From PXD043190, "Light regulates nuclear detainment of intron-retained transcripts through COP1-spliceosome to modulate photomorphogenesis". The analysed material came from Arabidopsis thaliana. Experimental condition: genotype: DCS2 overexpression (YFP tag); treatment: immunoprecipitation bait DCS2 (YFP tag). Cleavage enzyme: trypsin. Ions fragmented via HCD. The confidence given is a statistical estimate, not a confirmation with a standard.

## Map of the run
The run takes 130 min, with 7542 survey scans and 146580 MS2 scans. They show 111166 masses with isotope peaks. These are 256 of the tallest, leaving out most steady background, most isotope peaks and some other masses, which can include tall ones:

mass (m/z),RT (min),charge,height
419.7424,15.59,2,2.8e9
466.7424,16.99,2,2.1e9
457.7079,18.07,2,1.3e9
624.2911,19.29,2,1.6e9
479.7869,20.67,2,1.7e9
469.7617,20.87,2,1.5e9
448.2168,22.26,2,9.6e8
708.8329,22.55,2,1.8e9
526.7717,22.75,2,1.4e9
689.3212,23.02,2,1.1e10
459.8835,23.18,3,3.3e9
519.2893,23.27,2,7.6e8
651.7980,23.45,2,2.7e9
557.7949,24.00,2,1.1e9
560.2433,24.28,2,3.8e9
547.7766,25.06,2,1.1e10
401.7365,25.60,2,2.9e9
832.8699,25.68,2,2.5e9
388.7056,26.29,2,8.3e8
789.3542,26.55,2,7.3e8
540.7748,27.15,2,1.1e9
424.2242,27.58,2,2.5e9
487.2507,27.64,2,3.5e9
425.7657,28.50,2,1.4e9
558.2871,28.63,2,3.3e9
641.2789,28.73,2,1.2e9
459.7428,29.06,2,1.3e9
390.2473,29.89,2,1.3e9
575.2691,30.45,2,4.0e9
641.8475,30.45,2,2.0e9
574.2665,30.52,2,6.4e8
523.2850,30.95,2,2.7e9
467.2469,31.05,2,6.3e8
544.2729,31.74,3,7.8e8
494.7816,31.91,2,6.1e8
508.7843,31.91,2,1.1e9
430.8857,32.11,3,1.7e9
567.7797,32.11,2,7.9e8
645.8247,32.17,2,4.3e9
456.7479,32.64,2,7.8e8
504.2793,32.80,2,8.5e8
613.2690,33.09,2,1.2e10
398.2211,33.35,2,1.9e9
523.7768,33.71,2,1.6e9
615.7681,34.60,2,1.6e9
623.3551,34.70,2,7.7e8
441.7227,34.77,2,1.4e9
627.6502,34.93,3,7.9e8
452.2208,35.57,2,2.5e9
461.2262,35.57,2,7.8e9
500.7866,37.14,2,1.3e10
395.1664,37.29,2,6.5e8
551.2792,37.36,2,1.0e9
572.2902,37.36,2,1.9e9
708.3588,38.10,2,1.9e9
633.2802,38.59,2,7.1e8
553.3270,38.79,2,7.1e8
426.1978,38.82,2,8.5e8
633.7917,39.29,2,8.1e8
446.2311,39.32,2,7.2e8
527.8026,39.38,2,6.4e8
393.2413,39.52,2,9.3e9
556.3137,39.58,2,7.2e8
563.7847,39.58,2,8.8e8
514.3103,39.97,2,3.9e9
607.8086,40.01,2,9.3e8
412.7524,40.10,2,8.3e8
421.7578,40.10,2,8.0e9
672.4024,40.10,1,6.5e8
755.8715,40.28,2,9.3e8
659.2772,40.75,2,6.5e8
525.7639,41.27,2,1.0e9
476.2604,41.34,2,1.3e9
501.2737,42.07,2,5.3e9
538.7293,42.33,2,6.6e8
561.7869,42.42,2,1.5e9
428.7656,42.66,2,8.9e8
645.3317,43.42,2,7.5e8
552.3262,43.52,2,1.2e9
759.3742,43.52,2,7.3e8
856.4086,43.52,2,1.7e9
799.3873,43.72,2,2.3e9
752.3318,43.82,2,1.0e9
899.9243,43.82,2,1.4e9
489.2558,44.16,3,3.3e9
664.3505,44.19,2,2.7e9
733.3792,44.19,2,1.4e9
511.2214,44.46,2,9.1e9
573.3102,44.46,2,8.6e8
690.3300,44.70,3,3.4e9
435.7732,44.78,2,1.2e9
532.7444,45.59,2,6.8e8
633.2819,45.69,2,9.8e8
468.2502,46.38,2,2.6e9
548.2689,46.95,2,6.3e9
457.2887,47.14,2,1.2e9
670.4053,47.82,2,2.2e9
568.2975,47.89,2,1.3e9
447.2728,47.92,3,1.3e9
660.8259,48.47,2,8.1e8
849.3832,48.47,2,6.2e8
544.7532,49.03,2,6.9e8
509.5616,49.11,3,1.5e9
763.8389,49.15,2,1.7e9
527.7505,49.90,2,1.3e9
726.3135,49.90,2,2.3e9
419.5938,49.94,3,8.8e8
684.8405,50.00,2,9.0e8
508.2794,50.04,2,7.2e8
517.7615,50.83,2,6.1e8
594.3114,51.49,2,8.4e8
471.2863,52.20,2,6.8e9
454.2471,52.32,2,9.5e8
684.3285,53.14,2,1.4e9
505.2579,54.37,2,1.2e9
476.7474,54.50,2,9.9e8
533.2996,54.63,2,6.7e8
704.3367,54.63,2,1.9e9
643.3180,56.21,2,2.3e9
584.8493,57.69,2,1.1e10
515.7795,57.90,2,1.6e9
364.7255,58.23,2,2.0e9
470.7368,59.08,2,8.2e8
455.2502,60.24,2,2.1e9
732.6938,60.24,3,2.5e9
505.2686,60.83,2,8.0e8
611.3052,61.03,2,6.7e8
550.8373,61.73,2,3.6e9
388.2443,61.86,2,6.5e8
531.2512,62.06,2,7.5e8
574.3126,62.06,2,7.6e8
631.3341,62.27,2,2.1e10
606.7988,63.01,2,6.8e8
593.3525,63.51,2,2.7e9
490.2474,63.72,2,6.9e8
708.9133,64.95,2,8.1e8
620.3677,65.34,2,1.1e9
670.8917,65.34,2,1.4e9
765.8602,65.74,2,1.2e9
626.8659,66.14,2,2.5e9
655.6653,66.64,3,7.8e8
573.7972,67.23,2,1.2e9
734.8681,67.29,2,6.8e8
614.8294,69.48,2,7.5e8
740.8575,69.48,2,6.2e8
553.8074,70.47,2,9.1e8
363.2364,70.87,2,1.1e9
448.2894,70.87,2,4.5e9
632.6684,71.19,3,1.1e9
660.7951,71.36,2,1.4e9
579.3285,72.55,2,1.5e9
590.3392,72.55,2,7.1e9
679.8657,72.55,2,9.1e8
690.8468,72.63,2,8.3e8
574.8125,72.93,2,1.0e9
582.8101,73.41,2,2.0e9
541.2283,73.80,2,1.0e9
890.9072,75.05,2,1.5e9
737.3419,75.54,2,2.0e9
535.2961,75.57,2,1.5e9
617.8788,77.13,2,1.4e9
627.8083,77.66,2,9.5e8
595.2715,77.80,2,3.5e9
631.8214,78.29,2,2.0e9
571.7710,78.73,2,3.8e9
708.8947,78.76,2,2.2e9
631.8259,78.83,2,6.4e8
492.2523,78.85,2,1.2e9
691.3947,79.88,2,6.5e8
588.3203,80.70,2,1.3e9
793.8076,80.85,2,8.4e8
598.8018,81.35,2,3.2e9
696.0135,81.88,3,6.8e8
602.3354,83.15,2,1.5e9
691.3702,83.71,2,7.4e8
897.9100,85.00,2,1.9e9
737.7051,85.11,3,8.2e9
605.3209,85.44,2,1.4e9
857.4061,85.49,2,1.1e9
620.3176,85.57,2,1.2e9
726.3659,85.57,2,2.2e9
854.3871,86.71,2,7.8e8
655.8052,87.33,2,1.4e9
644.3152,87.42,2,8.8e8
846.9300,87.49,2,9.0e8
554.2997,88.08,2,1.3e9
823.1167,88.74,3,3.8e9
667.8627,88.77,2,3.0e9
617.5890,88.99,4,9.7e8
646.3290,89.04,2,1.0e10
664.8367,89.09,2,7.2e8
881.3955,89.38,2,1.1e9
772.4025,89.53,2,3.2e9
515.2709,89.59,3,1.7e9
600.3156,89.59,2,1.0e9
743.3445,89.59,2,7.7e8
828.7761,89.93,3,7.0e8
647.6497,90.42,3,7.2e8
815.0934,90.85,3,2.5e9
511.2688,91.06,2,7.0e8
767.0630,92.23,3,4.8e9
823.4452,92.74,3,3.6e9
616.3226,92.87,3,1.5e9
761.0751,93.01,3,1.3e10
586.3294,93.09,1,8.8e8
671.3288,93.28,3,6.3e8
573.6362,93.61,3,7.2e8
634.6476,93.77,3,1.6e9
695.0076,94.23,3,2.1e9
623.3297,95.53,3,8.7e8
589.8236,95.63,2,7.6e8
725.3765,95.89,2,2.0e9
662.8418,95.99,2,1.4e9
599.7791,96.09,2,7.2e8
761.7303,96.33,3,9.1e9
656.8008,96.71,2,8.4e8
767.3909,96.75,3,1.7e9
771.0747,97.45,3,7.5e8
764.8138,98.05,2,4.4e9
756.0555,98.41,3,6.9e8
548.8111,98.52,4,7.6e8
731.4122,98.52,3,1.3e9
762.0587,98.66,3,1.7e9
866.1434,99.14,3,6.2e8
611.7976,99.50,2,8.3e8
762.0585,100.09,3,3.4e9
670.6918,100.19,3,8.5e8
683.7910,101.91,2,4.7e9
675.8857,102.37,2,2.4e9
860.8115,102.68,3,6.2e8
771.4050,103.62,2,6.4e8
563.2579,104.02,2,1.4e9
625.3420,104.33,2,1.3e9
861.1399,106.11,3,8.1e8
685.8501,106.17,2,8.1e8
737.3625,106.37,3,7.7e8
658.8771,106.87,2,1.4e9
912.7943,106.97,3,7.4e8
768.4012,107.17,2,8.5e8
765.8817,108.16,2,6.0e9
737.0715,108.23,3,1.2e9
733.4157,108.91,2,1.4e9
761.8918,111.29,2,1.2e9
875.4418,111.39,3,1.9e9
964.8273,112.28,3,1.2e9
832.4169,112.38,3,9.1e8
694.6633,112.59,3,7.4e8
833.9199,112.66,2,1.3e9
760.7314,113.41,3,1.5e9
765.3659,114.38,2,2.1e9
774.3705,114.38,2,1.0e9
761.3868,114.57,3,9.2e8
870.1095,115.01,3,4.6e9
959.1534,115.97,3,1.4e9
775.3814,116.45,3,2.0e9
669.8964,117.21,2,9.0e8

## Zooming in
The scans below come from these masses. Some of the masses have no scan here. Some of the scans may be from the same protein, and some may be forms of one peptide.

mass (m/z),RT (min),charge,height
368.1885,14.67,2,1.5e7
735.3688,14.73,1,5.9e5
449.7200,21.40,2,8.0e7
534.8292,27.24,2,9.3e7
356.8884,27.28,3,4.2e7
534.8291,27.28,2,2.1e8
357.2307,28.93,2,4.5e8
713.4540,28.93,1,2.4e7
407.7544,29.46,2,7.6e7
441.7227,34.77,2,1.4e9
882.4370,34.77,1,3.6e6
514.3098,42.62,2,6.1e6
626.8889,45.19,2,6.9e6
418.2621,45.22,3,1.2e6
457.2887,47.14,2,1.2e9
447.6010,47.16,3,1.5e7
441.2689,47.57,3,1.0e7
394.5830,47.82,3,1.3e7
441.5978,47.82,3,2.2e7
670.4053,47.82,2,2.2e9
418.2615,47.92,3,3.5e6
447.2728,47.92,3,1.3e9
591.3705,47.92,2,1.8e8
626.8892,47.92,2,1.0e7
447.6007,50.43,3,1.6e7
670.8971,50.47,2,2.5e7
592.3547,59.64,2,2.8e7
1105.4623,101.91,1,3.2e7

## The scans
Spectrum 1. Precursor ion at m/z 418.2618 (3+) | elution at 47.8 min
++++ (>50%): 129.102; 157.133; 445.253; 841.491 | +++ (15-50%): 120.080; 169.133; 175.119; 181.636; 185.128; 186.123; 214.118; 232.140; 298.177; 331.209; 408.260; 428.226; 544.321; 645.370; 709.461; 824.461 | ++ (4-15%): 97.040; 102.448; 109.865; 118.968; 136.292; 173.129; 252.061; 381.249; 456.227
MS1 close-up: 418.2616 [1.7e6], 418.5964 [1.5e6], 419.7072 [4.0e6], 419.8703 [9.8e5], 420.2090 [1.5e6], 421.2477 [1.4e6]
Top hit: ALVKPVTVNVGR (0.99)
Ions assigned: 175.119 -> y(1); 232.140 -> y(2); 331.209 -> y(3); 445.253 -> y(4); 544.321 -> y(5); 645.370 -> y(6); 841.491 -> y(8); 185.128 -> b(2); 709.461 -> b(7); 428.226 -> y(4)-NH3; 824.461 -> y(8)-NH3; 157.133 -> a(2); 186.123 -> int. VN-CO; 214.118 -> int. VN; 298.177 -> int. PVT

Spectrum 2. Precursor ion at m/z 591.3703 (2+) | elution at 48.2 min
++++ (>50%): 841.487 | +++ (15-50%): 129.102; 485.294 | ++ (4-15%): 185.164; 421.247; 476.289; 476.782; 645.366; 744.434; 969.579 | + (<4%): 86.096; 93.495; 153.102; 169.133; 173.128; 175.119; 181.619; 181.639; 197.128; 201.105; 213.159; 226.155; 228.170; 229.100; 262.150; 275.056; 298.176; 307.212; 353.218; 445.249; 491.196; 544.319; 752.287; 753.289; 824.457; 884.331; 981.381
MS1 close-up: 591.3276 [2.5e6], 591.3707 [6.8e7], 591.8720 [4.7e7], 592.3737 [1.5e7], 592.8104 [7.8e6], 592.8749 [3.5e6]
Against scan 1, the neutral mass is about 71.04 Da lighter. The two peak together, so the shorter may have broken off the longer in the ion source. The peaks in common include that scan's y(1), y(4), y(5), y(6) and y(8).
Top hit: LVKPVTVNVGR (0.99)
Ions assigned: 175.119 -> y(1); 445.249 -> y(4); 544.319 -> y(5); 645.366 -> y(6); 744.434 -> y(7); 841.487 -> y(8); 421.247 -> y(8)^2+; 969.579 -> y(9); 485.294 -> y(9)^2+; 213.159 -> b(2); 824.457 -> y(8)-NH3; 476.289 -> y(9)-H2O^2+; 476.782 -> y(9)-NH3^2+; 185.164 -> a(2); 169.133 -> int. PV-CO; 197.128 -> int. PV; 226.155 -> int. KP; 228.170 -> int. VK; 298.176 -> int. PVT; 86.096 -> Imm-L/I

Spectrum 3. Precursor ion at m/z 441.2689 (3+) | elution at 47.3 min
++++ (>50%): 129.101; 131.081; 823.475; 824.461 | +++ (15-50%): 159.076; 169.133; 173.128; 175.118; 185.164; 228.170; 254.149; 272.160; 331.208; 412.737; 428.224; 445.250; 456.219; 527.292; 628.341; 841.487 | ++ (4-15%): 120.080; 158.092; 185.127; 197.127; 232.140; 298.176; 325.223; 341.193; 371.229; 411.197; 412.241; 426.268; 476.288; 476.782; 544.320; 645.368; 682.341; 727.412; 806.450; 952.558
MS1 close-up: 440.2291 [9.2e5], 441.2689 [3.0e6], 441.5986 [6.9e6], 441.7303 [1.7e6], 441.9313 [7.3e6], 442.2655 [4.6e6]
Top hit: no peptide assigned

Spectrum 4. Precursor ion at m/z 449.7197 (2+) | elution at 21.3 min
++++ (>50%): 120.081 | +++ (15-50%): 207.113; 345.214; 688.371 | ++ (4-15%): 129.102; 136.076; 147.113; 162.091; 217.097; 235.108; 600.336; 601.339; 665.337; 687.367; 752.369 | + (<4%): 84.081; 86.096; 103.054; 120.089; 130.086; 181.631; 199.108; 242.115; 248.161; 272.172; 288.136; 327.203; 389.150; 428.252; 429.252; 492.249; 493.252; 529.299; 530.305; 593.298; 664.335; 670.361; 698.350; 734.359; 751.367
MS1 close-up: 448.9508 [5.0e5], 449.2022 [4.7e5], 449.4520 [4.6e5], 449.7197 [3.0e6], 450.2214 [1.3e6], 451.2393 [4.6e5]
Top hit: FSATM(ox)PTK (0.99)
Ions assigned: 147.113 -> y(1); 248.161 -> y(2); 345.214 -> y(3); 492.249 -> y(4); 593.298 -> y(5); 664.335 -> y(6); 751.367 -> y(7); 235.108 -> b(2); 129.102 -> y(1)-H2O; 130.086 -> y(1)-NH3; 327.203 -> y(3)-H2O; 428.252 -> y(4)-CH4SO; 529.299 -> y(5)-CH4SO; 600.336 -> y(6)-CH4SO; 687.367 -> y(7)-CH4SO; 217.097 -> b(2)-H2O; 288.136 -> b(3)-H2O; 207.113 -> a(2); 199.108 -> int. PT; 84.081 -> Imm-K-NH3; 120.081 -> Imm-F

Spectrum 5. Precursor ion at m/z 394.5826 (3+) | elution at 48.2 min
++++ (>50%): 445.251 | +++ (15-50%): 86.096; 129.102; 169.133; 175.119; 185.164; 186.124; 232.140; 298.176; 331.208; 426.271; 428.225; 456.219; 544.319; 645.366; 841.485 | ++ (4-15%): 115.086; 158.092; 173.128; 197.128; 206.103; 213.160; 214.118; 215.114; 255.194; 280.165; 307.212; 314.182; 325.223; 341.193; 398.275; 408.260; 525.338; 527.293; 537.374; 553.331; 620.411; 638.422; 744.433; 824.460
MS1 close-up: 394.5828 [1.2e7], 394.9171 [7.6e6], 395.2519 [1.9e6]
Same neutral mass as scan 2, in a different charge state and at about the same time. Recurring here: scan 2's b(2), y(1), y(4), y(5), y(6), y(7) and y(8).
Top hit: LVKPVTVNVGR (0.99)
Ions assigned: 175.119 -> y(1); 232.140 -> y(2); 331.208 -> y(3); 445.251 -> y(4); 544.319 -> y(5); 645.366 -> y(6); 744.433 -> y(7); 841.485 -> y(8); 213.160 -> b(2); 537.374 -> b(5); 638.422 -> b(6); 426.271 -> b(8)^2+; 158.092 -> y(1)-NH3; 215.114 -> y(2)-NH3; 314.182 -> y(3)-NH3; 428.225 -> y(4)-NH3; 527.293 -> y(5)-NH3; 824.460 -> y(8)-NH3; 620.411 -> b(6)-H2O; 185.164 -> a(2); 169.133 -> int. PV-CO; 186.124 -> int. VN-CO; 197.128 -> int. PV; 214.118 -> int. VN; 280.165 -> int. PVT-H2O; 298.176 -> int. PVT; 325.223 -> int. VKP; 86.096 -> Imm-L/I

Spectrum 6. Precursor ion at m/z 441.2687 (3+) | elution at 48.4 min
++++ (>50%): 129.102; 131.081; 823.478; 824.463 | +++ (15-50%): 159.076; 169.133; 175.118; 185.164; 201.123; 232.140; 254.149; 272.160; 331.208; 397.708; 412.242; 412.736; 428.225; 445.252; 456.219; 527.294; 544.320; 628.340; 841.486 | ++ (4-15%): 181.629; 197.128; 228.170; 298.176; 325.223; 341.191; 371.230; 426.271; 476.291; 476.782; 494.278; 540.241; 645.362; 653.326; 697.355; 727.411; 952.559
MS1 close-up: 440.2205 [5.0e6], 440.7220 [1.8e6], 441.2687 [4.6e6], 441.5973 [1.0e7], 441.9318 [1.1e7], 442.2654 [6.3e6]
Top hit: not identified

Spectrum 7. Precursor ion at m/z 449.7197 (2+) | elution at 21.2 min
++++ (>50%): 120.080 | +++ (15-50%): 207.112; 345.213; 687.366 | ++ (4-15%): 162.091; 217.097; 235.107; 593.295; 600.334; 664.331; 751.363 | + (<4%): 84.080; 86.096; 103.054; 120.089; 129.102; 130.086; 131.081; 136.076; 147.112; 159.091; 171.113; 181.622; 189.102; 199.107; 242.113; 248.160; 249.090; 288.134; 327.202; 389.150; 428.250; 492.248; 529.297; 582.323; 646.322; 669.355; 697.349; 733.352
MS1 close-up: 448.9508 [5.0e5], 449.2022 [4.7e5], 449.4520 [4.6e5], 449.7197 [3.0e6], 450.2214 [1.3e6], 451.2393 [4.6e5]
Same precursor as scan 4 and at about the same time. Shared peaks include scan 4's b(2), y(1), y(2), y(3), y(4), y(5), y(6) and y(7).
Top hit: FSATM(ox)PTK (0.99)
Ions assigned: 147.112 -> y(1); 248.160 -> y(2); 345.213 -> y(3); 492.248 -> y(4); 593.295 -> y(5); 664.331 -> y(6); 751.363 -> y(7); 235.107 -> b(2); 129.102 -> y(1)-H2O; 130.086 -> y(1)-NH3; 327.202 -> y(3)-H2O; 428.250 -> y(4)-CH4SO; 529.297 -> y(5)-CH4SO; 600.334 -> y(6)-CH4SO; 646.322 -> y(6)-H2O; 687.366 -> y(7)-CH4SO; 733.352 -> y(7)-H2O; 217.097 -> b(2)-H2O; 288.134 -> b(3)-H2O; 207.112 -> a(2); 171.113 -> int. PT-CO; 199.107 -> int. PT; 249.090 -> int. TM(ox); 84.080 -> Imm-K-NH3; 120.080 -> Imm-F

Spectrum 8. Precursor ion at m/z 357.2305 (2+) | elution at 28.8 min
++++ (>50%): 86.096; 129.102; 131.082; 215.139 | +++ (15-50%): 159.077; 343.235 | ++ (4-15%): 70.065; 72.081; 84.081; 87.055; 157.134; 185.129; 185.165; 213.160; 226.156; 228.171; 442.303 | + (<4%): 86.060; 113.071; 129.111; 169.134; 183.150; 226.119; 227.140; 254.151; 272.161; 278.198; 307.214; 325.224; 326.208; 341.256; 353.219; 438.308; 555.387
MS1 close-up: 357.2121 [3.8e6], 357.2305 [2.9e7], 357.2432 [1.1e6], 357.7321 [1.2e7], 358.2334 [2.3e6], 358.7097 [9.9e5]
Top hit: SALVKPV (0.95)
Ions assigned: 215.139 -> y(2); 343.235 -> y(3); 442.303 -> y(4); 555.387 -> y(5); 278.198 -> y(5)^2+; 159.077 -> b(2); 272.161 -> b(3); 325.224 -> y(3)-H2O; 326.208 -> y(3)-NH3; 254.151 -> b(3)-H2O; 353.219 -> b(4)-H2O; 131.082 -> a(2); 157.134 -> int. AL-CO; 185.129 -> int. AL; 185.165 -> int. LV-CO; 213.160 -> int. LV; 226.156 -> int. KP; 228.171 -> int. VK; 341.256 -> int. LVK; 438.308 -> int. LVKP; 70.065 -> Imm-P; 72.081 -> Imm-V; 84.081 -> Imm-K-NH3; 86.096 -> Imm-L/I

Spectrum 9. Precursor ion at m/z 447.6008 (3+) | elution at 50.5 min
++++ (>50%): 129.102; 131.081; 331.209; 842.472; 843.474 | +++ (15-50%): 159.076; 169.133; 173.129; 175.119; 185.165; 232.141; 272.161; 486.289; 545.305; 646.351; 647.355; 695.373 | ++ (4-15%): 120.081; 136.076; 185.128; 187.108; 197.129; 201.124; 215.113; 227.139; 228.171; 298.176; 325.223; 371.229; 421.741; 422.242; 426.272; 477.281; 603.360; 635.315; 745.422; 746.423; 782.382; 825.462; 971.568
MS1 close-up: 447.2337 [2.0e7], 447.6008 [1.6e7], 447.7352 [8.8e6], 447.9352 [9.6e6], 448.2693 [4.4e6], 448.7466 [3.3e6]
Relative to scan 1, the neutral mass is about 88.02 Da heavier. Recurring here: scan 1's y(1), y(2) and y(3).
Top hit: SALVKPVTVN(deam)VGR (0.98)
Ions assigned: 175.119 -> y(1); 232.141 -> y(2); 331.209 -> y(3); 545.305 -> y(5); 646.351 -> y(6); 745.422 -> y(7); 842.472 -> y(8); 421.741 -> y(8)^2+; 159.076 -> b(2); 272.161 -> b(3); 371.229 -> b(4); 215.113 -> y(2)-NH3; 131.081 -> a(2); 169.133 -> int. PV-CO; 173.129 -> int. VT-CO; 185.128 -> int. AL; 197.129 -> int. PV; 201.124 -> int. VT; 228.171 -> int. VK; 298.176 -> int. PVT; 325.223 -> int. VKP; 426.272 -> int. KPVT

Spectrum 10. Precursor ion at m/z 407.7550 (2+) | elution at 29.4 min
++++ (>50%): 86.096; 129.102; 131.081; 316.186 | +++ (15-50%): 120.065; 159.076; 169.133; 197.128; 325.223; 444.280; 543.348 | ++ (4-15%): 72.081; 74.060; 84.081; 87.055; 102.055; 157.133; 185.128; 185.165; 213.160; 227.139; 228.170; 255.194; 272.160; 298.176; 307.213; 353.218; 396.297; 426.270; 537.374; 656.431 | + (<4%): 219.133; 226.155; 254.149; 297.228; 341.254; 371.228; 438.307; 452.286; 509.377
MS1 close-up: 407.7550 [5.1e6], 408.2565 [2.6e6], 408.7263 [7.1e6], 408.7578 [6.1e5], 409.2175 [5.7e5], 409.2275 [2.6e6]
Against scan 8, this peptide measures about 101.05 Da heavier. Shared peaks include scan 8's b(2) and b(3). Shifted by that mass: scan 8's y(2) to 316.186 (y(3) here), y(3) to 444.280 (y(4) here), y(4) to 543.348 (y(5) here), y(5) to 656.431 (y(6) here).
Top hit: SALVKPVT (0.99)
Ions assigned: 120.065 -> y(1); 219.133 -> y(2); 316.186 -> y(3); 444.280 -> y(4); 543.348 -> y(5); 656.431 -> y(6); 159.076 -> b(2); 272.160 -> b(3); 371.228 -> b(4); 102.055 -> y(1)-H2O; 298.176 -> y(3)-H2O; 426.270 -> y(4)-H2O; 254.149 -> b(3)-H2O; 353.218 -> b(4)-H2O; 131.081 -> a(2); 157.133 -> int. AL-CO; 169.133 -> int. PV-CO; 185.128 -> int. AL; 185.165 -> int. LV-CO; 197.128 -> int. PV; 213.160 -> int. LV; 226.155 -> int. KP; 228.170 -> int. VK; 325.223 -> int. VKP; 341.254 -> int. LVK; 438.307 -> int. LVKP; 72.081 -> Imm-V; 74.060 -> Imm-T; 84.081 -> Imm-K-NH3; 86.096 -> Imm-L/I

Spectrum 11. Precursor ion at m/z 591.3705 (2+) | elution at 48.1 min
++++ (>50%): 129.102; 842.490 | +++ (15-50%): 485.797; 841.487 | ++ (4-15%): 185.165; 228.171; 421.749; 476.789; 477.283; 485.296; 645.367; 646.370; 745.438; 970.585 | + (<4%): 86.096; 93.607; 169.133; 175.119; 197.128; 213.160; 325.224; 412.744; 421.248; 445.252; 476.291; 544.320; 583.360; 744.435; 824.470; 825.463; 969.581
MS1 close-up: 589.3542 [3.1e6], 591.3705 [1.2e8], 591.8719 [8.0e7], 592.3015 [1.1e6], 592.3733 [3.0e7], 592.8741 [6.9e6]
The same precursor as scan 2 and at about the same time. Shared peaks include scan 2's y(4), y(5), y(6), y(7), y(8), y(8)^2+, y(9) and y(9)^2+.
Top hit: LVKPVTVNVGR (0.99)
Ions assigned: 175.119 -> y(1); 445.252 -> y(4); 544.320 -> y(5); 645.367 -> y(6); 744.435 -> y(7); 841.487 -> y(8); 421.248 -> y(8)^2+; 969.581 -> y(9); 485.296 -> y(9)^2+; 213.160 -> b(2); 476.291 -> y(9)-H2O^2+; 185.165 -> a(2); 325.224 -> int. VKP; 86.096 -> Imm-L/I

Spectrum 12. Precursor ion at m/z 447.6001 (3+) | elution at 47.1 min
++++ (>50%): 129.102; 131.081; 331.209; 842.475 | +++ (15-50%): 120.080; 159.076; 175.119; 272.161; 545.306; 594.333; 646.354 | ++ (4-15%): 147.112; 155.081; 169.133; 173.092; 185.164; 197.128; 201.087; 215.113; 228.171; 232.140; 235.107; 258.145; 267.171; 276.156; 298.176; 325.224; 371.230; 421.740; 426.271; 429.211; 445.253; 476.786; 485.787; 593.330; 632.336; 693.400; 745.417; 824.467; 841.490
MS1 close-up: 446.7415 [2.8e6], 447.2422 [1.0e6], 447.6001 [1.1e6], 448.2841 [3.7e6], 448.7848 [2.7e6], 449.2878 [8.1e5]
Same precursor as scan 9, but 3 min earlier. Recurring here: scan 9's y(1), y(2), y(3), y(5), y(6), y(7), y(8) and y(8)^2+.
Top hit: SALVKPVTVN(deam)VGR (0.90)
Ions assigned: 175.119 -> y(1); 232.140 -> y(2); 331.209 -> y(3); 545.306 -> y(5); 646.354 -> y(6); 745.417 -> y(7); 842.475 -> y(8); 421.740 -> y(8)^2+; 485.787 -> y(9)^2+; 159.076 -> b(2); 272.161 -> b(3); 371.230 -> b(4); 215.113 -> y(2)-NH3; 429.211 -> y(4)-NH3; 824.467 -> y(8)-H2O; 476.786 -> y(9)-H2O^2+; 131.081 -> a(2); 169.133 -> int. PV-CO; 197.128 -> int. PV; 228.171 -> int. VK; 298.176 -> int. PVT; 325.224 -> int. VKP; 426.271 -> int. KPVT

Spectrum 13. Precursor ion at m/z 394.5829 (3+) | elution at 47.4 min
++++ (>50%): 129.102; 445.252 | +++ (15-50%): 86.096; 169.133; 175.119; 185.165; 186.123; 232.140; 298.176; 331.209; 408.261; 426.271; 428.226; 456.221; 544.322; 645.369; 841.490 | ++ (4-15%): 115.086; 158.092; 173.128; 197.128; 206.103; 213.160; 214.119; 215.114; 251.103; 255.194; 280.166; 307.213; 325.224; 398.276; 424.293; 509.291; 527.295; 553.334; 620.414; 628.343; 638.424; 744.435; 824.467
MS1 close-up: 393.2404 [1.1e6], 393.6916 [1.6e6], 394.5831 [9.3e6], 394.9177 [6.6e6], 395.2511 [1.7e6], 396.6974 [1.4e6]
Same neutral mass as scan 11, at another charge. Shared peaks include that scan's b(2), y(1), y(4), y(5), y(6), y(7) and y(8).
Top hit: LVKPVTVNVGR (0.99)
Ions assigned: 175.119 -> y(1); 232.140 -> y(2); 331.209 -> y(3); 445.252 -> y(4); 544.322 -> y(5); 645.369 -> y(6); 744.435 -> y(7); 841.490 -> y(8); 213.160 -> b(2); 638.424 -> b(6); 426.271 -> b(8)^2+; 158.092 -> y(1)-NH3; 215.114 -> y(2)-NH3; 428.226 -> y(4)-NH3; 527.295 -> y(5)-NH3; 628.343 -> y(6)-NH3; 824.467 -> y(8)-NH3; 620.414 -> b(6)-H2O; 185.165 -> a(2); 169.133 -> int. PV-CO; 186.123 -> int. VN-CO; 197.128 -> int. PV; 214.119 -> int. VN; 280.166 -> int. PVT-H2O; 298.176 -> int. PVT; 325.224 -> int. VKP; 424.293 -> int. VKPV; 86.096 -> Imm-L/I

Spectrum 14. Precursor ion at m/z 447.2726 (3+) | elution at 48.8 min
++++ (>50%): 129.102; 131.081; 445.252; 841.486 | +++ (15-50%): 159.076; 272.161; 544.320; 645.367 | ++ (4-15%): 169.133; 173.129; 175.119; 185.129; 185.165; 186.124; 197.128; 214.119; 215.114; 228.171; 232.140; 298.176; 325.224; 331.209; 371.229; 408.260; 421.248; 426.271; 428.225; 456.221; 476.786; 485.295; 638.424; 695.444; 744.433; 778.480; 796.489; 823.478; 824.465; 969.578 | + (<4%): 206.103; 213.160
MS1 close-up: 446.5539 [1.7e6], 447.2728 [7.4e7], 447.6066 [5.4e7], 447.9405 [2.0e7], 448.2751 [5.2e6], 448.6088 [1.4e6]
Relative to scan 12, the neutral mass is about 0.98 Da lighter. Shared peaks include scan 12's b(2), b(3), b(4), y(1), y(2) and y(3). Shifted by that mass, divided by the ion's charge: scan 12's y(5) to 544.320, y(6) to 645.367, y(7) to 744.433, y(8) to 841.486, y(8)^2+ to 421.248.
Top hit: SALVKPVTVNVGR (0.99)
Ions assigned: 175.119 -> y(1); 232.140 -> y(2); 331.209 -> y(3); 445.252 -> y(4); 544.320 -> y(5); 645.367 -> y(6); 744.433 -> y(7); 841.486 -> y(8); 421.248 -> y(8)^2+; 969.578 -> y(9); 485.295 -> y(9)^2+; 159.076 -> b(2); 272.161 -> b(3); 371.229 -> b(4); 695.444 -> b(7); 796.489 -> b(8); 215.114 -> y(2)-NH3; 428.225 -> y(4)-NH3; 823.478 -> y(8)-H2O; 824.465 -> y(8)-NH3; 476.786 -> y(9)-NH3^2+; 778.480 -> b(8)-H2O; 131.081 -> a(2); 169.133 -> int. PV-CO; 185.129 -> int. AL; 185.165 -> int. LV-CO; 186.124 -> int. VN-CO; 197.128 -> int. PV; 213.160 -> int. LV; 214.119 -> int. VN; 228.171 -> int. VK; 298.176 -> int. PVT; 325.224 -> int. VKP; 426.271 -> int. KPVT

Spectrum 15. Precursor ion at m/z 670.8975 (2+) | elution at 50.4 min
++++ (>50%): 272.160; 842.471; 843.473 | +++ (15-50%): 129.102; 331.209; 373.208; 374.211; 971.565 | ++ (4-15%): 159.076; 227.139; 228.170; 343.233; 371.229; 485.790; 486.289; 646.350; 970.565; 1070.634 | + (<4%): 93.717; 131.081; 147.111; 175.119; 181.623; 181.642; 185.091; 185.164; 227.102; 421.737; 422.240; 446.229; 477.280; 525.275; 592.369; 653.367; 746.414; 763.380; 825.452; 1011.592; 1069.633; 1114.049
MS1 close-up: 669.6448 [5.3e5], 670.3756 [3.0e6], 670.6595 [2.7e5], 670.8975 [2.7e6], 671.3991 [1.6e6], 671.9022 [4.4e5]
The same neutral mass as scan 9, in a different charge state and at about the same time. The peaks in common include scan 9's b(2), b(3), b(4), y(1), y(3), y(6), y(8) and y(8)^2+.
Top hit: SALVKPVTVN(deam)VGR (0.99)
Ions assigned: 175.119 -> y(1); 331.209 -> y(3); 646.350 -> y(6); 373.208 -> y(7)^2+; 842.471 -> y(8); 421.737 -> y(8)^2+; 970.565 -> y(9); 485.790 -> y(9)^2+; 1069.633 -> y(10); 159.076 -> b(2); 272.160 -> b(3); 371.229 -> b(4); 825.452 -> y(8)-NH3; 131.081 -> a(2); 343.233 -> a(4); 228.170 -> int. VK

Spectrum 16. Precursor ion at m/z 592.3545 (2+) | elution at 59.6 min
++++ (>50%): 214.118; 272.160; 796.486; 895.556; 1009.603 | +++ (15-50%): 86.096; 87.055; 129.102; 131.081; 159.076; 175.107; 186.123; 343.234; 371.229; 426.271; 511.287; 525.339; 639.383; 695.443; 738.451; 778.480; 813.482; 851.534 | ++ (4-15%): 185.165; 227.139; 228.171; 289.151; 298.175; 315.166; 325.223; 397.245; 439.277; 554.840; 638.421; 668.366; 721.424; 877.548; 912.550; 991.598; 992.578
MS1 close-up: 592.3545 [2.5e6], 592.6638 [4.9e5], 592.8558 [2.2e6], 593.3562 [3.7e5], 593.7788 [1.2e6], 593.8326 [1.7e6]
Against scan 14, the neutral mass is about 156.10 Da lighter. Shared peaks include scan 14's b(2), b(3), b(4), b(7) and b(8). Shifted by that mass: scan 14's y(3) to 175.107 (y(2) here), y(4) to 289.151 (y(3) here), y(9) to 813.482 (y(8) here).
Top hit: SALVKPVTVNVG (0.99)
Ions assigned: 175.107 -> y(2); 289.151 -> y(3); 813.482 -> y(8); 912.550 -> y(9); 159.076 -> b(2); 272.160 -> b(3); 371.229 -> b(4); 695.443 -> b(7); 796.486 -> b(8); 895.556 -> b(9); 1009.603 -> b(10); 554.840 -> b(11)^2+; 668.366 -> y(7)-NH3; 778.480 -> b(8)-H2O; 877.548 -> b(9)-H2O; 439.277 -> b(9)-H2O^2+; 991.598 -> b(10)-H2O; 992.578 -> b(10)-NH3; 131.081 -> a(2); 343.234 -> a(4); 186.123 -> int. VN-CO; 214.118 -> int. VN; 228.171 -> int. VK; 298.175 -> int. PVT; 315.166 -> int. TVN; 325.223 -> int. VKP; 397.245 -> int. PVTV; 426.271 -> int. KPVT; 511.287 -> int. PVTVN; 86.096 -> Imm-L/I; 87.055 -> Imm-N

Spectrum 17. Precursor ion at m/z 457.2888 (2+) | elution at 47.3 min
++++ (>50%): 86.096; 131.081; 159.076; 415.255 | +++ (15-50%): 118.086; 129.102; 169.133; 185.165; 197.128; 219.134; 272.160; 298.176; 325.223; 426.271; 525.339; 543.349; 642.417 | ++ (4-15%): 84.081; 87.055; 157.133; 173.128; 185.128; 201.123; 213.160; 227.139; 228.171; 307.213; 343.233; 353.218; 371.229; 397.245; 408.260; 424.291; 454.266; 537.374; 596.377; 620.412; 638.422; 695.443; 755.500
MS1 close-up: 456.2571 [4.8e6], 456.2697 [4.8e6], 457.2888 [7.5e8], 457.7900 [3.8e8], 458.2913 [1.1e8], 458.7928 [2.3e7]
Compared with scan 10, the neutral mass is about 99.07 Da heavier. Shared peaks include scan 10's b(2), b(3) and b(4). Shifted by that mass: that scan's y(1) to 219.134 (y(2) here), y(3) to 415.255 (y(4) here), y(4) to 543.349 (y(5) here), y(5) to 642.417 (y(6) here), y(6) to 755.500 (y(7) here).
Top hit: SALVKPVTV (0.99)
Ions assigned: 118.086 -> y(1); 219.134 -> y(2); 415.255 -> y(4); 543.349 -> y(5); 642.417 -> y(6); 755.500 -> y(7); 159.076 -> b(2); 272.160 -> b(3); 371.229 -> b(4); 596.377 -> b(6); 695.443 -> b(7); 201.123 -> y(2)-H2O; 397.245 -> y(4)-H2O; 525.339 -> y(5)-H2O; 353.218 -> b(4)-H2O; 131.081 -> a(2); 343.233 -> a(4); 157.133 -> int. AL-CO; 169.133 -> int. PV-CO; 185.128 -> int. AL; 185.165 -> int. LV-CO; 197.128 -> int. PV; 213.160 -> int. LV; 228.171 -> int. VK; 298.176 -> int. PVT; 325.223 -> int. VKP; 424.291 -> int. VKPV; 426.271 -> int. KPVT; 84.081 -> Imm-K-NH3; 86.096 -> Imm-L/I

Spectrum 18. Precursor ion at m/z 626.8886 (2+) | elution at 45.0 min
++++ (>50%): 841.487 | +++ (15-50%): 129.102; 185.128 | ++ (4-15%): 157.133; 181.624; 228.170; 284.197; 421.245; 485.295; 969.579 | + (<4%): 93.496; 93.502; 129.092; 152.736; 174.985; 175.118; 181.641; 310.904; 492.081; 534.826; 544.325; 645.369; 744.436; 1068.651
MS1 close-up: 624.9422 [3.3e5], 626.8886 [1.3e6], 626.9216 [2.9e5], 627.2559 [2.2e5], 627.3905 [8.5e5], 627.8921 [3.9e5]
The same neutral mass as scan 1, at another charge, but 3 min earlier. Shared peaks include that scan's b(2), y(1), y(5), y(6) and y(8).
Top hit: ALVKPVTVNVGR (0.99)
Ions assigned: 175.118 -> y(1); 544.325 -> y(5); 645.369 -> y(6); 744.436 -> y(7); 841.487 -> y(8); 421.245 -> y(8)^2+; 969.579 -> y(9); 485.295 -> y(9)^2+; 1068.651 -> y(10); 534.826 -> y(10)^2+; 185.128 -> b(2); 284.197 -> b(3); 157.133 -> a(2); 228.170 -> int. VK

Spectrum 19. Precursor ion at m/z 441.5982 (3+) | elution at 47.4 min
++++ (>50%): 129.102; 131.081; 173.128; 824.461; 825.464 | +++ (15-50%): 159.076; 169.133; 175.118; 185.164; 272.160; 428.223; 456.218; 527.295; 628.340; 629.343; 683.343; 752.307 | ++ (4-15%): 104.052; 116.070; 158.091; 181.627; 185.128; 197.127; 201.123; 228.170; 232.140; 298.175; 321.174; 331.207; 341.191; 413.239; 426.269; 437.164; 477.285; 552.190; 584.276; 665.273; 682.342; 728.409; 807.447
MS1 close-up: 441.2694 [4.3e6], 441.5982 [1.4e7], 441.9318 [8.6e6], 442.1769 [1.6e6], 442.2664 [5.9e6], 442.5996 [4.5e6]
Against scan 14, this peptide measures about 17.02 Da lighter. Shared peaks include scan 14's b(2), b(3), y(1), y(2) and y(3). Shifted by that mass: scan 14's y(4) to 428.223, y(5) to 527.295, y(6) to 628.340, y(8) to 824.461.
Top hit: SALVKPVTVN(-nh3)VGR (0.75)
Ions assigned: 175.118 -> y(1); 232.140 -> y(2); 331.207 -> y(3); 428.223 -> y(4); 527.295 -> y(5); 628.340 -> y(6); 824.461 -> y(8); 159.076 -> b(2); 272.160 -> b(3); 158.091 -> y(1)-NH3; 131.081 -> a(2); 298.175 -> int. PVT; 426.269 -> int. KPVT

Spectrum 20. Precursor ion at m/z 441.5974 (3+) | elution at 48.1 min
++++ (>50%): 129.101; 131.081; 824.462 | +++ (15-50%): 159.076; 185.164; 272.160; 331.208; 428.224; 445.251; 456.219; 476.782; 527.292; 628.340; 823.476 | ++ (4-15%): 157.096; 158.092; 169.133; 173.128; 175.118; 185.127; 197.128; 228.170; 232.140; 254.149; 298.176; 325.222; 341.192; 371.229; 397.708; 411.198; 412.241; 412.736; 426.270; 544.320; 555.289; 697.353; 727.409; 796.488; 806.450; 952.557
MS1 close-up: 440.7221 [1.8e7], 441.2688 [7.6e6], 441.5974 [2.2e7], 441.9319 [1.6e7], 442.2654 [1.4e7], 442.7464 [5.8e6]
Relative to scan 14, the neutral mass is about 17.03 Da lighter. Shared peaks include that scan's b(2), b(3), b(4), b(8), y(1), y(2) and y(3). Moved by the same mass: scan 14's y(4) to 428.224, y(5) to 527.292, y(6) to 628.340, y(7) to 727.409, y(8) to 824.462.
Top hit: SALVKPVTVN(-nh3)VGR (0.75)
Ions assigned: 175.118 -> y(1); 232.140 -> y(2); 331.208 -> y(3); 428.224 -> y(4); 527.292 -> y(5); 628.340 -> y(6); 727.409 -> y(7); 824.462 -> y(8); 412.736 -> y(8)^2+; 952.557 -> y(9); 476.782 -> y(9)^2+; 159.076 -> b(2); 272.160 -> b(3); 371.229 -> b(4); 796.488 -> b(8); 158.092 -> y(1)-NH3; 411.198 -> y(4)-NH3; 806.450 -> y(8)-H2O; 254.149 -> b(3)-H2O; 131.081 -> a(2); 129.101 -> int. VG-CO; 157.096 -> int. VG; 169.133 -> int. PV-CO; 185.127 -> int. AL; 197.128 -> int. PV; 228.170 -> int. VK; 298.176 -> int. PVT; 325.222 -> int. VKP; 426.270 -> int. KPVT

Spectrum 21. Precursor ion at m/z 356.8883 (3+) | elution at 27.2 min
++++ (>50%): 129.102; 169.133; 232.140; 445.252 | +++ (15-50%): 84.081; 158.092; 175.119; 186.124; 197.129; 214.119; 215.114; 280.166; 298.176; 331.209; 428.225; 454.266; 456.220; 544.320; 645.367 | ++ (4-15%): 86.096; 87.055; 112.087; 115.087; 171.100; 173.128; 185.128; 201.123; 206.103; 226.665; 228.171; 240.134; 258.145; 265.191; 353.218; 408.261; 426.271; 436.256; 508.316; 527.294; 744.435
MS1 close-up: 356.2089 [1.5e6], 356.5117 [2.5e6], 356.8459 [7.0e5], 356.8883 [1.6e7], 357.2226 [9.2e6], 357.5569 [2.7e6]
Against scan 5, the neutral mass is about 113.08 Da lighter. The peaks in common include scan 5's y(1), y(2), y(3), y(4), y(5), y(6) and y(7).
Top hit: VKPVTVNVGR (0.98)
Ions assigned: 175.119 -> y(1); 232.140 -> y(2); 331.209 -> y(3); 445.252 -> y(4); 544.320 -> y(5); 645.367 -> y(6); 744.435 -> y(7); 228.171 -> b(2); 158.092 -> y(1)-NH3; 215.114 -> y(2)-NH3; 428.225 -> y(4)-NH3; 527.294 -> y(5)-NH3; 508.316 -> b(5)-NH3; 169.133 -> int. PV-CO; 173.128 -> int. VT-CO; 186.124 -> int. VN-CO; 197.129 -> int. PV; 201.123 -> int. VT; 214.119 -> int. VN; 280.166 -> int. PVT-H2O; 298.176 -> int. PVT; 426.271 -> int. KPVT; 84.081 -> Imm-K-NH3; 87.055 -> Imm-N; 112.087 -> Imm-R-NH3

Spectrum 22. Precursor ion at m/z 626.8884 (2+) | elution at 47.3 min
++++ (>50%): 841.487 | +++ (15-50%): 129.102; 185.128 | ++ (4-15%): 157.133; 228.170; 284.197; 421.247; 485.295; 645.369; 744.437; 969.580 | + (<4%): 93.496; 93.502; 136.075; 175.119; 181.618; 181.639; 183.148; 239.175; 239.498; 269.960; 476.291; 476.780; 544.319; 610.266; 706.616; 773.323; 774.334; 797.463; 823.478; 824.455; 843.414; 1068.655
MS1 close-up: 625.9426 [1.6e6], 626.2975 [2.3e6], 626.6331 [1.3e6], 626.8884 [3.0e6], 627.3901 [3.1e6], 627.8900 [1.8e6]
The same precursor as scan 18, but 2 min later. The peaks in common include scan 18's y(5), y(6), y(7), y(8), y(8)^2+, y(9), y(9)^2+ and y(10).
Top hit: ALVKPVTVNVGR (0.99)
Ions assigned: 175.119 -> y(1); 544.319 -> y(5); 645.369 -> y(6); 744.437 -> y(7); 841.487 -> y(8); 421.247 -> y(8)^2+; 969.580 -> y(9); 485.295 -> y(9)^2+; 1068.655 -> y(10); 185.128 -> b(2); 284.197 -> b(3); 823.478 -> y(8)-H2O; 824.455 -> y(8)-NH3; 476.291 -> y(9)-H2O^2+; 476.780 -> y(9)-NH3^2+; 157.133 -> a(2); 228.170 -> int. VK

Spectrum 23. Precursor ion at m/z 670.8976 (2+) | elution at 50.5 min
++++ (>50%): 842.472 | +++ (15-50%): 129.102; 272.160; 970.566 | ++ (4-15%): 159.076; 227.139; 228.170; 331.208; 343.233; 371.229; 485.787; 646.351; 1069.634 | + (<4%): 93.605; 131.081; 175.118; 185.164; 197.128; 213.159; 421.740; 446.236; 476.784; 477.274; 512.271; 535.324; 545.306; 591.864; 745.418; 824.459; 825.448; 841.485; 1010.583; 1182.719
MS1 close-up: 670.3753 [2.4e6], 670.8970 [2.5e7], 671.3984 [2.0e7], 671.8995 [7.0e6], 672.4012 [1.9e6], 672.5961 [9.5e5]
The same neutral mass as scan 9, in a different charge state and at about the same time. Shared peaks include scan 9's b(4), y(1), y(3), y(5), y(6), y(7), y(8) and y(8)^2+.
Top hit: SALVKPVTVN(deam)VGR (0.99)
Ions assigned: 175.118 -> y(1); 331.208 -> y(3); 446.236 -> y(4); 545.306 -> y(5); 646.351 -> y(6); 745.418 -> y(7); 842.472 -> y(8); 421.740 -> y(8)^2+; 970.566 -> y(9); 485.787 -> y(9)^2+; 1069.634 -> y(10); 535.324 -> y(10)^2+; 1182.719 -> y(11); 591.864 -> y(11)^2+; 159.076 -> b(2); 272.160 -> b(3); 371.229 -> b(4); 1010.583 -> b(10); 824.459 -> y(8)-H2O; 825.448 -> y(8)-NH3; 476.784 -> y(9)-H2O^2+; 477.274 -> y(9)-NH3^2+; 131.081 -> a(2); 343.233 -> a(4); 185.164 -> int. LV-CO; 197.128 -> int. PV; 213.159 -> int. LV; 228.170 -> int. VK; 512.271 -> int. PVTVN(deam)

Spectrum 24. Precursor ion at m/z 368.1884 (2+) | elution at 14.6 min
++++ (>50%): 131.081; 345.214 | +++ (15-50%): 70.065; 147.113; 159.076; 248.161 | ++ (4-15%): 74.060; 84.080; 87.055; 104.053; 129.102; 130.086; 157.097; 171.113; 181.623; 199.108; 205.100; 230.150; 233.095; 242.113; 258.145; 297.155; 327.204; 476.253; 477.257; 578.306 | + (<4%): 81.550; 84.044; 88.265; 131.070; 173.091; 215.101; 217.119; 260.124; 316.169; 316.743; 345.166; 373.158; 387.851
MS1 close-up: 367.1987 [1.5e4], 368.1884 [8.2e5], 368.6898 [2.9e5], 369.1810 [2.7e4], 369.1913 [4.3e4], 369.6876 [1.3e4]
Against scan 4, this peptide measures about 163.06 Da lighter. Shared peaks include scan 4's y(1), y(2) and y(3).
Top hit: SATMPTK (0.98)
Ions assigned: 147.113 -> y(1); 248.161 -> y(2); 345.214 -> y(3); 476.253 -> y(4); 159.076 -> b(2); 260.124 -> b(3); 129.102 -> y(1)-H2O; 130.086 -> y(1)-NH3; 230.150 -> y(2)-H2O; 327.204 -> y(3)-H2O; 242.113 -> b(3)-H2O; 373.158 -> b(4)-H2O; 131.081 -> a(2); 171.113 -> int. PT-CO; 173.091 -> int. AT; 199.108 -> int. PT; 205.100 -> int. TM-CO; 233.095 -> int. TM; 70.065 -> Imm-P; 74.060 -> Imm-T; 84.080 -> Imm-K-NH3; 104.053 -> Imm-M

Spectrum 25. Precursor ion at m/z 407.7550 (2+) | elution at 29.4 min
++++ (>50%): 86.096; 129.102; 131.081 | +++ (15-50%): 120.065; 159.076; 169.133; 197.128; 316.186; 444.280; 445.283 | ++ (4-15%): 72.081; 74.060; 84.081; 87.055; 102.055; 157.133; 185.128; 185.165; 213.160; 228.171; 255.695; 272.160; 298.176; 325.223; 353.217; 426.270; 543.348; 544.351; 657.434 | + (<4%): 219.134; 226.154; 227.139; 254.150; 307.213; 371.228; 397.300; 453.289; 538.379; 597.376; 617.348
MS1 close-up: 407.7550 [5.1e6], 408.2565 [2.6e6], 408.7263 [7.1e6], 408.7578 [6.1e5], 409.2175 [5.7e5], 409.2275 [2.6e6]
Same precursor as scan 10 and at about the same time. Recurring here: that scan's b(2), b(3), b(4), y(1), y(2), y(3), y(4) and y(5).
Top hit: SALVKPVT (0.99)
Ions assigned: 120.065 -> y(1); 219.134 -> y(2); 316.186 -> y(3); 444.280 -> y(4); 543.348 -> y(5); 159.076 -> b(2); 272.160 -> b(3); 371.228 -> b(4); 102.055 -> y(1)-H2O; 298.176 -> y(3)-H2O; 426.270 -> y(4)-H2O; 254.150 -> b(3)-H2O; 353.217 -> b(4)-H2O; 131.081 -> a(2); 157.133 -> int. AL-CO; 169.133 -> int. PV-CO; 185.128 -> int. AL; 185.165 -> int. LV-CO; 197.128 -> int. PV; 213.160 -> int. LV; 226.154 -> int. KP; 228.171 -> int. VK; 325.223 -> int. VKP; 72.081 -> Imm-V; 74.060 -> Imm-T; 84.081 -> Imm-K-NH3; 86.096 -> Imm-L/I

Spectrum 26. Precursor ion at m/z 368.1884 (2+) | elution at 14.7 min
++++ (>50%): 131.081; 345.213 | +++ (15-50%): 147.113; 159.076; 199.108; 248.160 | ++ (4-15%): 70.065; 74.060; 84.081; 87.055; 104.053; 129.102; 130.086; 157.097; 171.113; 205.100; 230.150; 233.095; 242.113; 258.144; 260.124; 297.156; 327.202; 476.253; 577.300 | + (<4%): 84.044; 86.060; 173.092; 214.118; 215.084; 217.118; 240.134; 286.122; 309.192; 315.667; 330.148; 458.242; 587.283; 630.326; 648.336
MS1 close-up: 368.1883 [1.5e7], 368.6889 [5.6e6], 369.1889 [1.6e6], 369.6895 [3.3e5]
The same precursor as scan 24 and at about the same time. Recurring here: that scan's b(2), b(3), y(1), y(2), y(3) and y(4).
Top hit: SATMPTK (0.99)
Ions assigned: 147.113 -> y(1); 248.160 -> y(2); 345.213 -> y(3); 476.253 -> y(4); 577.300 -> y(5); 648.336 -> y(6); 159.076 -> b(2); 260.124 -> b(3); 129.102 -> y(1)-H2O; 130.086 -> y(1)-NH3; 230.150 -> y(2)-H2O; 327.202 -> y(3)-H2O; 458.242 -> y(4)-H2O; 630.326 -> y(6)-H2O; 315.667 -> y(6)-H2O^2+; 242.113 -> b(3)-H2O; 131.081 -> a(2); 171.113 -> int. PT-CO; 173.092 -> int. AT; 199.108 -> int. PT; 205.100 -> int. TM-CO; 215.084 -> int. TM-H2O; 233.095 -> int. TM; 330.148 -> int. TMP; 70.065 -> Imm-P; 74.060 -> Imm-T; 84.081 -> Imm-K-NH3; 104.053 -> Imm-M

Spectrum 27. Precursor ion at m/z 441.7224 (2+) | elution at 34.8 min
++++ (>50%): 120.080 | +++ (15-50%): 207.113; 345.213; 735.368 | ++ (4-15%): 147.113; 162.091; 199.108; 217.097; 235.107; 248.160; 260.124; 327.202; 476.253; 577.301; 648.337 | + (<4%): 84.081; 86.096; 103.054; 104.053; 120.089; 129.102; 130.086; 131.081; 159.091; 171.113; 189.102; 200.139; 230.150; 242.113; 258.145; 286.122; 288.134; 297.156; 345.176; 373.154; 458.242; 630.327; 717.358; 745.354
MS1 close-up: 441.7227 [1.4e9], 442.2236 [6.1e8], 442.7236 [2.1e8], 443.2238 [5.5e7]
Against scan 4, the neutral mass is about 15.99 Da lighter. The peaks in common include that scan's b(2), y(1), y(2) and y(3). Shifted by that mass: that scan's y(4) to 476.253, y(5) to 577.301, y(6) to 648.337, y(7) to 735.368.
Top hit: FSATMPTK (0.99)
Ions assigned: 147.113 -> y(1); 248.160 -> y(2); 345.213 -> y(3); 476.253 -> y(4); 577.301 -> y(5); 648.337 -> y(6); 735.368 -> y(7); 235.107 -> b(2); 129.102 -> y(1)-H2O; 130.086 -> y(1)-NH3; 230.150 -> y(2)-H2O; 327.202 -> y(3)-H2O; 458.242 -> y(4)-H2O; 630.327 -> y(6)-H2O; 717.358 -> y(7)-H2O; 217.097 -> b(2)-H2O; 288.134 -> b(3)-H2O; 207.113 -> a(2); 171.113 -> int. PT-CO; 199.108 -> int. PT; 242.113 -> int. SAT-H2O; 260.124 -> int. SAT; 84.081 -> Imm-K-NH3; 104.053 -> Imm-M; 120.080 -> Imm-F

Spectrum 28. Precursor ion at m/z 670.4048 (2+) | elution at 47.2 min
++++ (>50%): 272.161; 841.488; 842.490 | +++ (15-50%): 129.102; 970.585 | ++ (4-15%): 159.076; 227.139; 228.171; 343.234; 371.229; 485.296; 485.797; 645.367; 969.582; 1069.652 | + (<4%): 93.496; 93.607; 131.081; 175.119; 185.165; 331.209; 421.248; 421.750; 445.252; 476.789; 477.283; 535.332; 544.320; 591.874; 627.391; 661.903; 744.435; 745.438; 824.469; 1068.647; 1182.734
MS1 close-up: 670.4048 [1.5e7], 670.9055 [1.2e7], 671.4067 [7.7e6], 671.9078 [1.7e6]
The same neutral mass as scan 14, in a different charge state, but 2 min earlier. The peaks in common include scan 14's y(4), y(5), y(6), y(7), y(8), y(8)^2+, y(9) and y(9)^2+.
Top hit: SALVKPVTVNVGR (0.99)
Ions assigned: 175.119 -> y(1); 331.209 -> y(3); 445.252 -> y(4); 544.320 -> y(5); 645.367 -> y(6); 744.435 -> y(7); 841.488 -> y(8); 421.248 -> y(8)^2+; 969.582 -> y(9); 485.296 -> y(9)^2+; 1068.647 -> y(10); 159.076 -> b(2); 272.161 -> b(3); 371.229 -> b(4); 824.469 -> y(8)-NH3; 131.081 -> a(2); 343.234 -> a(4); 228.171 -> int. VK

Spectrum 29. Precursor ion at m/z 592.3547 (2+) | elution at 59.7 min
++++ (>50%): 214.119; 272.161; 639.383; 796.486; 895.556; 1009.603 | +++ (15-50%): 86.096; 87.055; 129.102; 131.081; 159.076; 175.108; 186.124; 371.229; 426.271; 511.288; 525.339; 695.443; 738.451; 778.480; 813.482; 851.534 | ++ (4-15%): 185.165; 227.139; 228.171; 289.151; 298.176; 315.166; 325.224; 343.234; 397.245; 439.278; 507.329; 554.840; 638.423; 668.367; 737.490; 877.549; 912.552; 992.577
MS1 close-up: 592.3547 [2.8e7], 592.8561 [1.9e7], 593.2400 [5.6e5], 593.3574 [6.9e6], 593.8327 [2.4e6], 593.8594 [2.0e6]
The same precursor as scan 16 and at about the same time. Shared peaks include that scan's b(8), b(9), b(10), b(11)^2+, y(2), y(3), y(8) and y(9).
Top hit: SALVKPVTVNVG (0.99)
Ions assigned: 175.108 -> y(2); 289.151 -> y(3); 813.482 -> y(8); 912.552 -> y(9); 159.076 -> b(2); 272.161 -> b(3); 371.229 -> b(4); 695.443 -> b(7); 796.486 -> b(8); 895.556 -> b(9); 1009.603 -> b(10); 554.840 -> b(11)^2+; 668.367 -> y(7)-NH3; 778.480 -> b(8)-H2O; 877.549 -> b(9)-H2O; 439.278 -> b(9)-H2O^2+; 992.577 -> b(10)-NH3; 131.081 -> a(2); 343.234 -> a(4); 186.124 -> int. VN-CO; 214.119 -> int. VN; 228.171 -> int. VK; 298.176 -> int. PVT; 315.166 -> int. TVN; 325.224 -> int. VKP; 397.245 -> int. PVTV; 426.271 -> int. KPVT; 511.288 -> int. PVTVN; 86.096 -> Imm-L/I; 87.055 -> Imm-N

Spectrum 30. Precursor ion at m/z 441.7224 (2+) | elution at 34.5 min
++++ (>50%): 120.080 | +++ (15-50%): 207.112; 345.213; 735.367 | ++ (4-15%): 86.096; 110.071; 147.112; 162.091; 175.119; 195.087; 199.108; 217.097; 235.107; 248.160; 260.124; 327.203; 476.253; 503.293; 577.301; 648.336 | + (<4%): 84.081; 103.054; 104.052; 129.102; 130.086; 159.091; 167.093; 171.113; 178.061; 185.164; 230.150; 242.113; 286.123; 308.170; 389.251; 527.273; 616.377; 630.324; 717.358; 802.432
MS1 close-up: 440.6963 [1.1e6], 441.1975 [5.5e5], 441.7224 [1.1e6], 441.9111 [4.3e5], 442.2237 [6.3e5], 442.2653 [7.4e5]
Same precursor as scan 27 and at about the same time. Recurring here: scan 27's b(2), y(1), y(2), y(3), y(4), y(5), y(6) and y(7).
Top hit: FSATMPTK (0.99)
Ions assigned: 147.112 -> y(1); 248.160 -> y(2); 345.213 -> y(3); 476.253 -> y(4); 577.301 -> y(5); 648.336 -> y(6); 735.367 -> y(7); 235.107 -> b(2); 129.102 -> y(1)-H2O; 130.086 -> y(1)-NH3; 230.150 -> y(2)-H2O; 327.203 -> y(3)-H2O; 630.324 -> y(6)-H2O; 717.358 -> y(7)-H2O; 217.097 -> b(2)-H2O; 207.112 -> a(2); 171.113 -> int. PT-CO; 199.108 -> int. PT; 242.113 -> int. SAT-H2O; 260.124 -> int. SAT; 84.081 -> Imm-K-NH3; 104.052 -> Imm-M; 120.080 -> Imm-F

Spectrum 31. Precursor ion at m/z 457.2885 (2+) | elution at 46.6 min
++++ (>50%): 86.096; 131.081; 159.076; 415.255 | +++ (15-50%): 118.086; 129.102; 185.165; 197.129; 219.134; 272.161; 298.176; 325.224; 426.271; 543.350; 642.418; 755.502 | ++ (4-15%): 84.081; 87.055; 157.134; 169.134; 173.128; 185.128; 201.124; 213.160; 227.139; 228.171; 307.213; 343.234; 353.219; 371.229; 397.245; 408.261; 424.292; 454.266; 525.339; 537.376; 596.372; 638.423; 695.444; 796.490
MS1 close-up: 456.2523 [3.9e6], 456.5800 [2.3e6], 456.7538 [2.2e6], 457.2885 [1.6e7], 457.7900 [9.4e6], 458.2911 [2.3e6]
Same precursor as scan 17. Recurring here: scan 17's b(6), b(7), y(1), y(2), y(4), y(5), y(6) and y(7).
Top hit: SALVKPVTV (0.99)
Ions assigned: 118.086 -> y(1); 219.134 -> y(2); 415.255 -> y(4); 543.350 -> y(5); 642.418 -> y(6); 755.502 -> y(7); 159.076 -> b(2); 272.161 -> b(3); 371.229 -> b(4); 596.372 -> b(6); 695.444 -> b(7); 796.490 -> b(8); 201.124 -> y(2)-H2O; 397.245 -> y(4)-H2O; 525.339 -> y(5)-H2O; 353.219 -> b(4)-H2O; 131.081 -> a(2); 343.234 -> a(4); 157.134 -> int. AL-CO; 169.134 -> int. PV-CO; 185.128 -> int. AL; 185.165 -> int. LV-CO; 197.129 -> int. PV; 213.160 -> int. LV; 228.171 -> int. VK; 298.176 -> int. PVT; 325.224 -> int. VKP; 424.292 -> int. VKPV; 426.271 -> int. KPVT; 84.081 -> Imm-K-NH3; 86.096 -> Imm-L/I

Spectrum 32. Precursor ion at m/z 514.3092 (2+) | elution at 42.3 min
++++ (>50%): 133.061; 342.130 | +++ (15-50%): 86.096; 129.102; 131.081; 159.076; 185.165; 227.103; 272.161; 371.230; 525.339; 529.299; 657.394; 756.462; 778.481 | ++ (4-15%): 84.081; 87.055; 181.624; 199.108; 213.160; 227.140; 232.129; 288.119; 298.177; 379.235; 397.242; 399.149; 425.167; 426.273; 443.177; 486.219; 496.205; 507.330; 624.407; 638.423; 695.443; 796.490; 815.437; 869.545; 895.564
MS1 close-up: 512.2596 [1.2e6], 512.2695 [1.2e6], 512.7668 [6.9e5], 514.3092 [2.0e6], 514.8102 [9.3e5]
Relative to scan 17, the neutral mass is about 114.04 Da heavier. The peaks in common include scan 17's b(2), b(3), b(4) and b(7). Moved by the same mass: that scan's y(1) to 232.129 (y(2) here), y(4) to 529.299 (y(5) here), y(5) to 657.394 (y(6) here), y(6) to 756.462 (y(7) here), y(7) to 869.545 (y(8) here).
Top hit: SALVKPVTVN (0.99)
Ions assigned: 133.061 -> y(1); 232.129 -> y(2); 529.299 -> y(5); 657.394 -> y(6); 756.462 -> y(7); 869.545 -> y(8); 159.076 -> b(2); 272.161 -> b(3); 371.230 -> b(4); 695.443 -> b(7); 796.490 -> b(8); 895.564 -> b(9); 426.273 -> y(8)-H2O^2+; 778.481 -> b(8)-H2O; 131.081 -> a(2); 185.165 -> int. LV-CO; 213.160 -> int. LV; 298.177 -> int. PVT; 397.242 -> int. PVTV; 84.081 -> Imm-K-NH3; 86.096 -> Imm-L/I; 87.055 -> Imm-N

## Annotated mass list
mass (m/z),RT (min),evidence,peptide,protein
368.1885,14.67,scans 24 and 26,SATMPTK,RH35
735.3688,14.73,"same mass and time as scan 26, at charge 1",SATMPTK,RH35
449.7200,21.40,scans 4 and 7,FSATM(ox)PTK,RH35
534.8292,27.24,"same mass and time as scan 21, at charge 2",VKPVTVNVGR,RH35 (or a close relative)
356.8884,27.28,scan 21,VKPVTVNVGR,RH35 (or a close relative)
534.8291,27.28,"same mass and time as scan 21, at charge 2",VKPVTVNVGR,RH35 (or a close relative)
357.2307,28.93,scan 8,SALVKPV,RH35 (or a close relative)
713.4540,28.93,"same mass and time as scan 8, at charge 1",SALVKPV,RH35 (or a close relative)
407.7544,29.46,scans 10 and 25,SALVKPVT,RH35 (or a close relative)
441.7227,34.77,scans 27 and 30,FSATMPTK,RH35
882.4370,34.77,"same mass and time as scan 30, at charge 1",FSATMPTK,RH35
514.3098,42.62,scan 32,SALVKPVTVN,RH35 (or a close relative)
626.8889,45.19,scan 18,ALVKPVTVNVGR,RH35 (or a close relative)
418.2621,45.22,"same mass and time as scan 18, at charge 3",ALVKPVTVNVGR,RH35 (or a close relative)
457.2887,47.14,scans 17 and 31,SALVKPVTV,RH35 (or a close relative)
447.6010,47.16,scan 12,SALVKPVTVN(deam)VGR,RH35 (or a close relative)
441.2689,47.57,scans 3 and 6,unassigned,-
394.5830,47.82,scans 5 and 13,LVKPVTVNVGR,RH35 (or a close relative)
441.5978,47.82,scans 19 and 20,SALVKPVTVN(-nh3)VGR (uncertain),"RH35 (or a close relative), if the peptide is right"
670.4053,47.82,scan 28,SALVKPVTVNVGR,RH35 (or a close relative)
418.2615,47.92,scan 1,ALVKPVTVNVGR,RH35 (or a close relative)
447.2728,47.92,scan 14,SALVKPVTVNVGR,RH35 (or a close relative)
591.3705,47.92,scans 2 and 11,LVKPVTVNVGR,RH35 (or a close relative)
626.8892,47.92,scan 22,ALVKPVTVNVGR,RH35 (or a close relative)
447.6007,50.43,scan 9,SALVKPVTVN(deam)VGR,RH35 (or a close relative)
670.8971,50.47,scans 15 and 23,SALVKPVTVN(deam)VGR,RH35 (or a close relative)
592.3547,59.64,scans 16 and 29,SALVKPVTVNVG,RH35 (or a close relative)
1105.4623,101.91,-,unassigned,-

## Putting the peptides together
- Scans 1, 2, 4, 5, 7, 8, 9, 10, 11, 12, 13, 14, 15, 16, 17, 18, 21, 22, 23, 24, 25, 26, 27, 28, 29, 30, 31 and 32: 11 peptides of DEAD-box ATP-dependent RNA helicase 35 (RH35, Q9LU46). These scans cover residues 339-346 and 353-365 of its 591 residues. 9 of the peptides could also come from a close relative. Scans 19 and 20 may belong here too.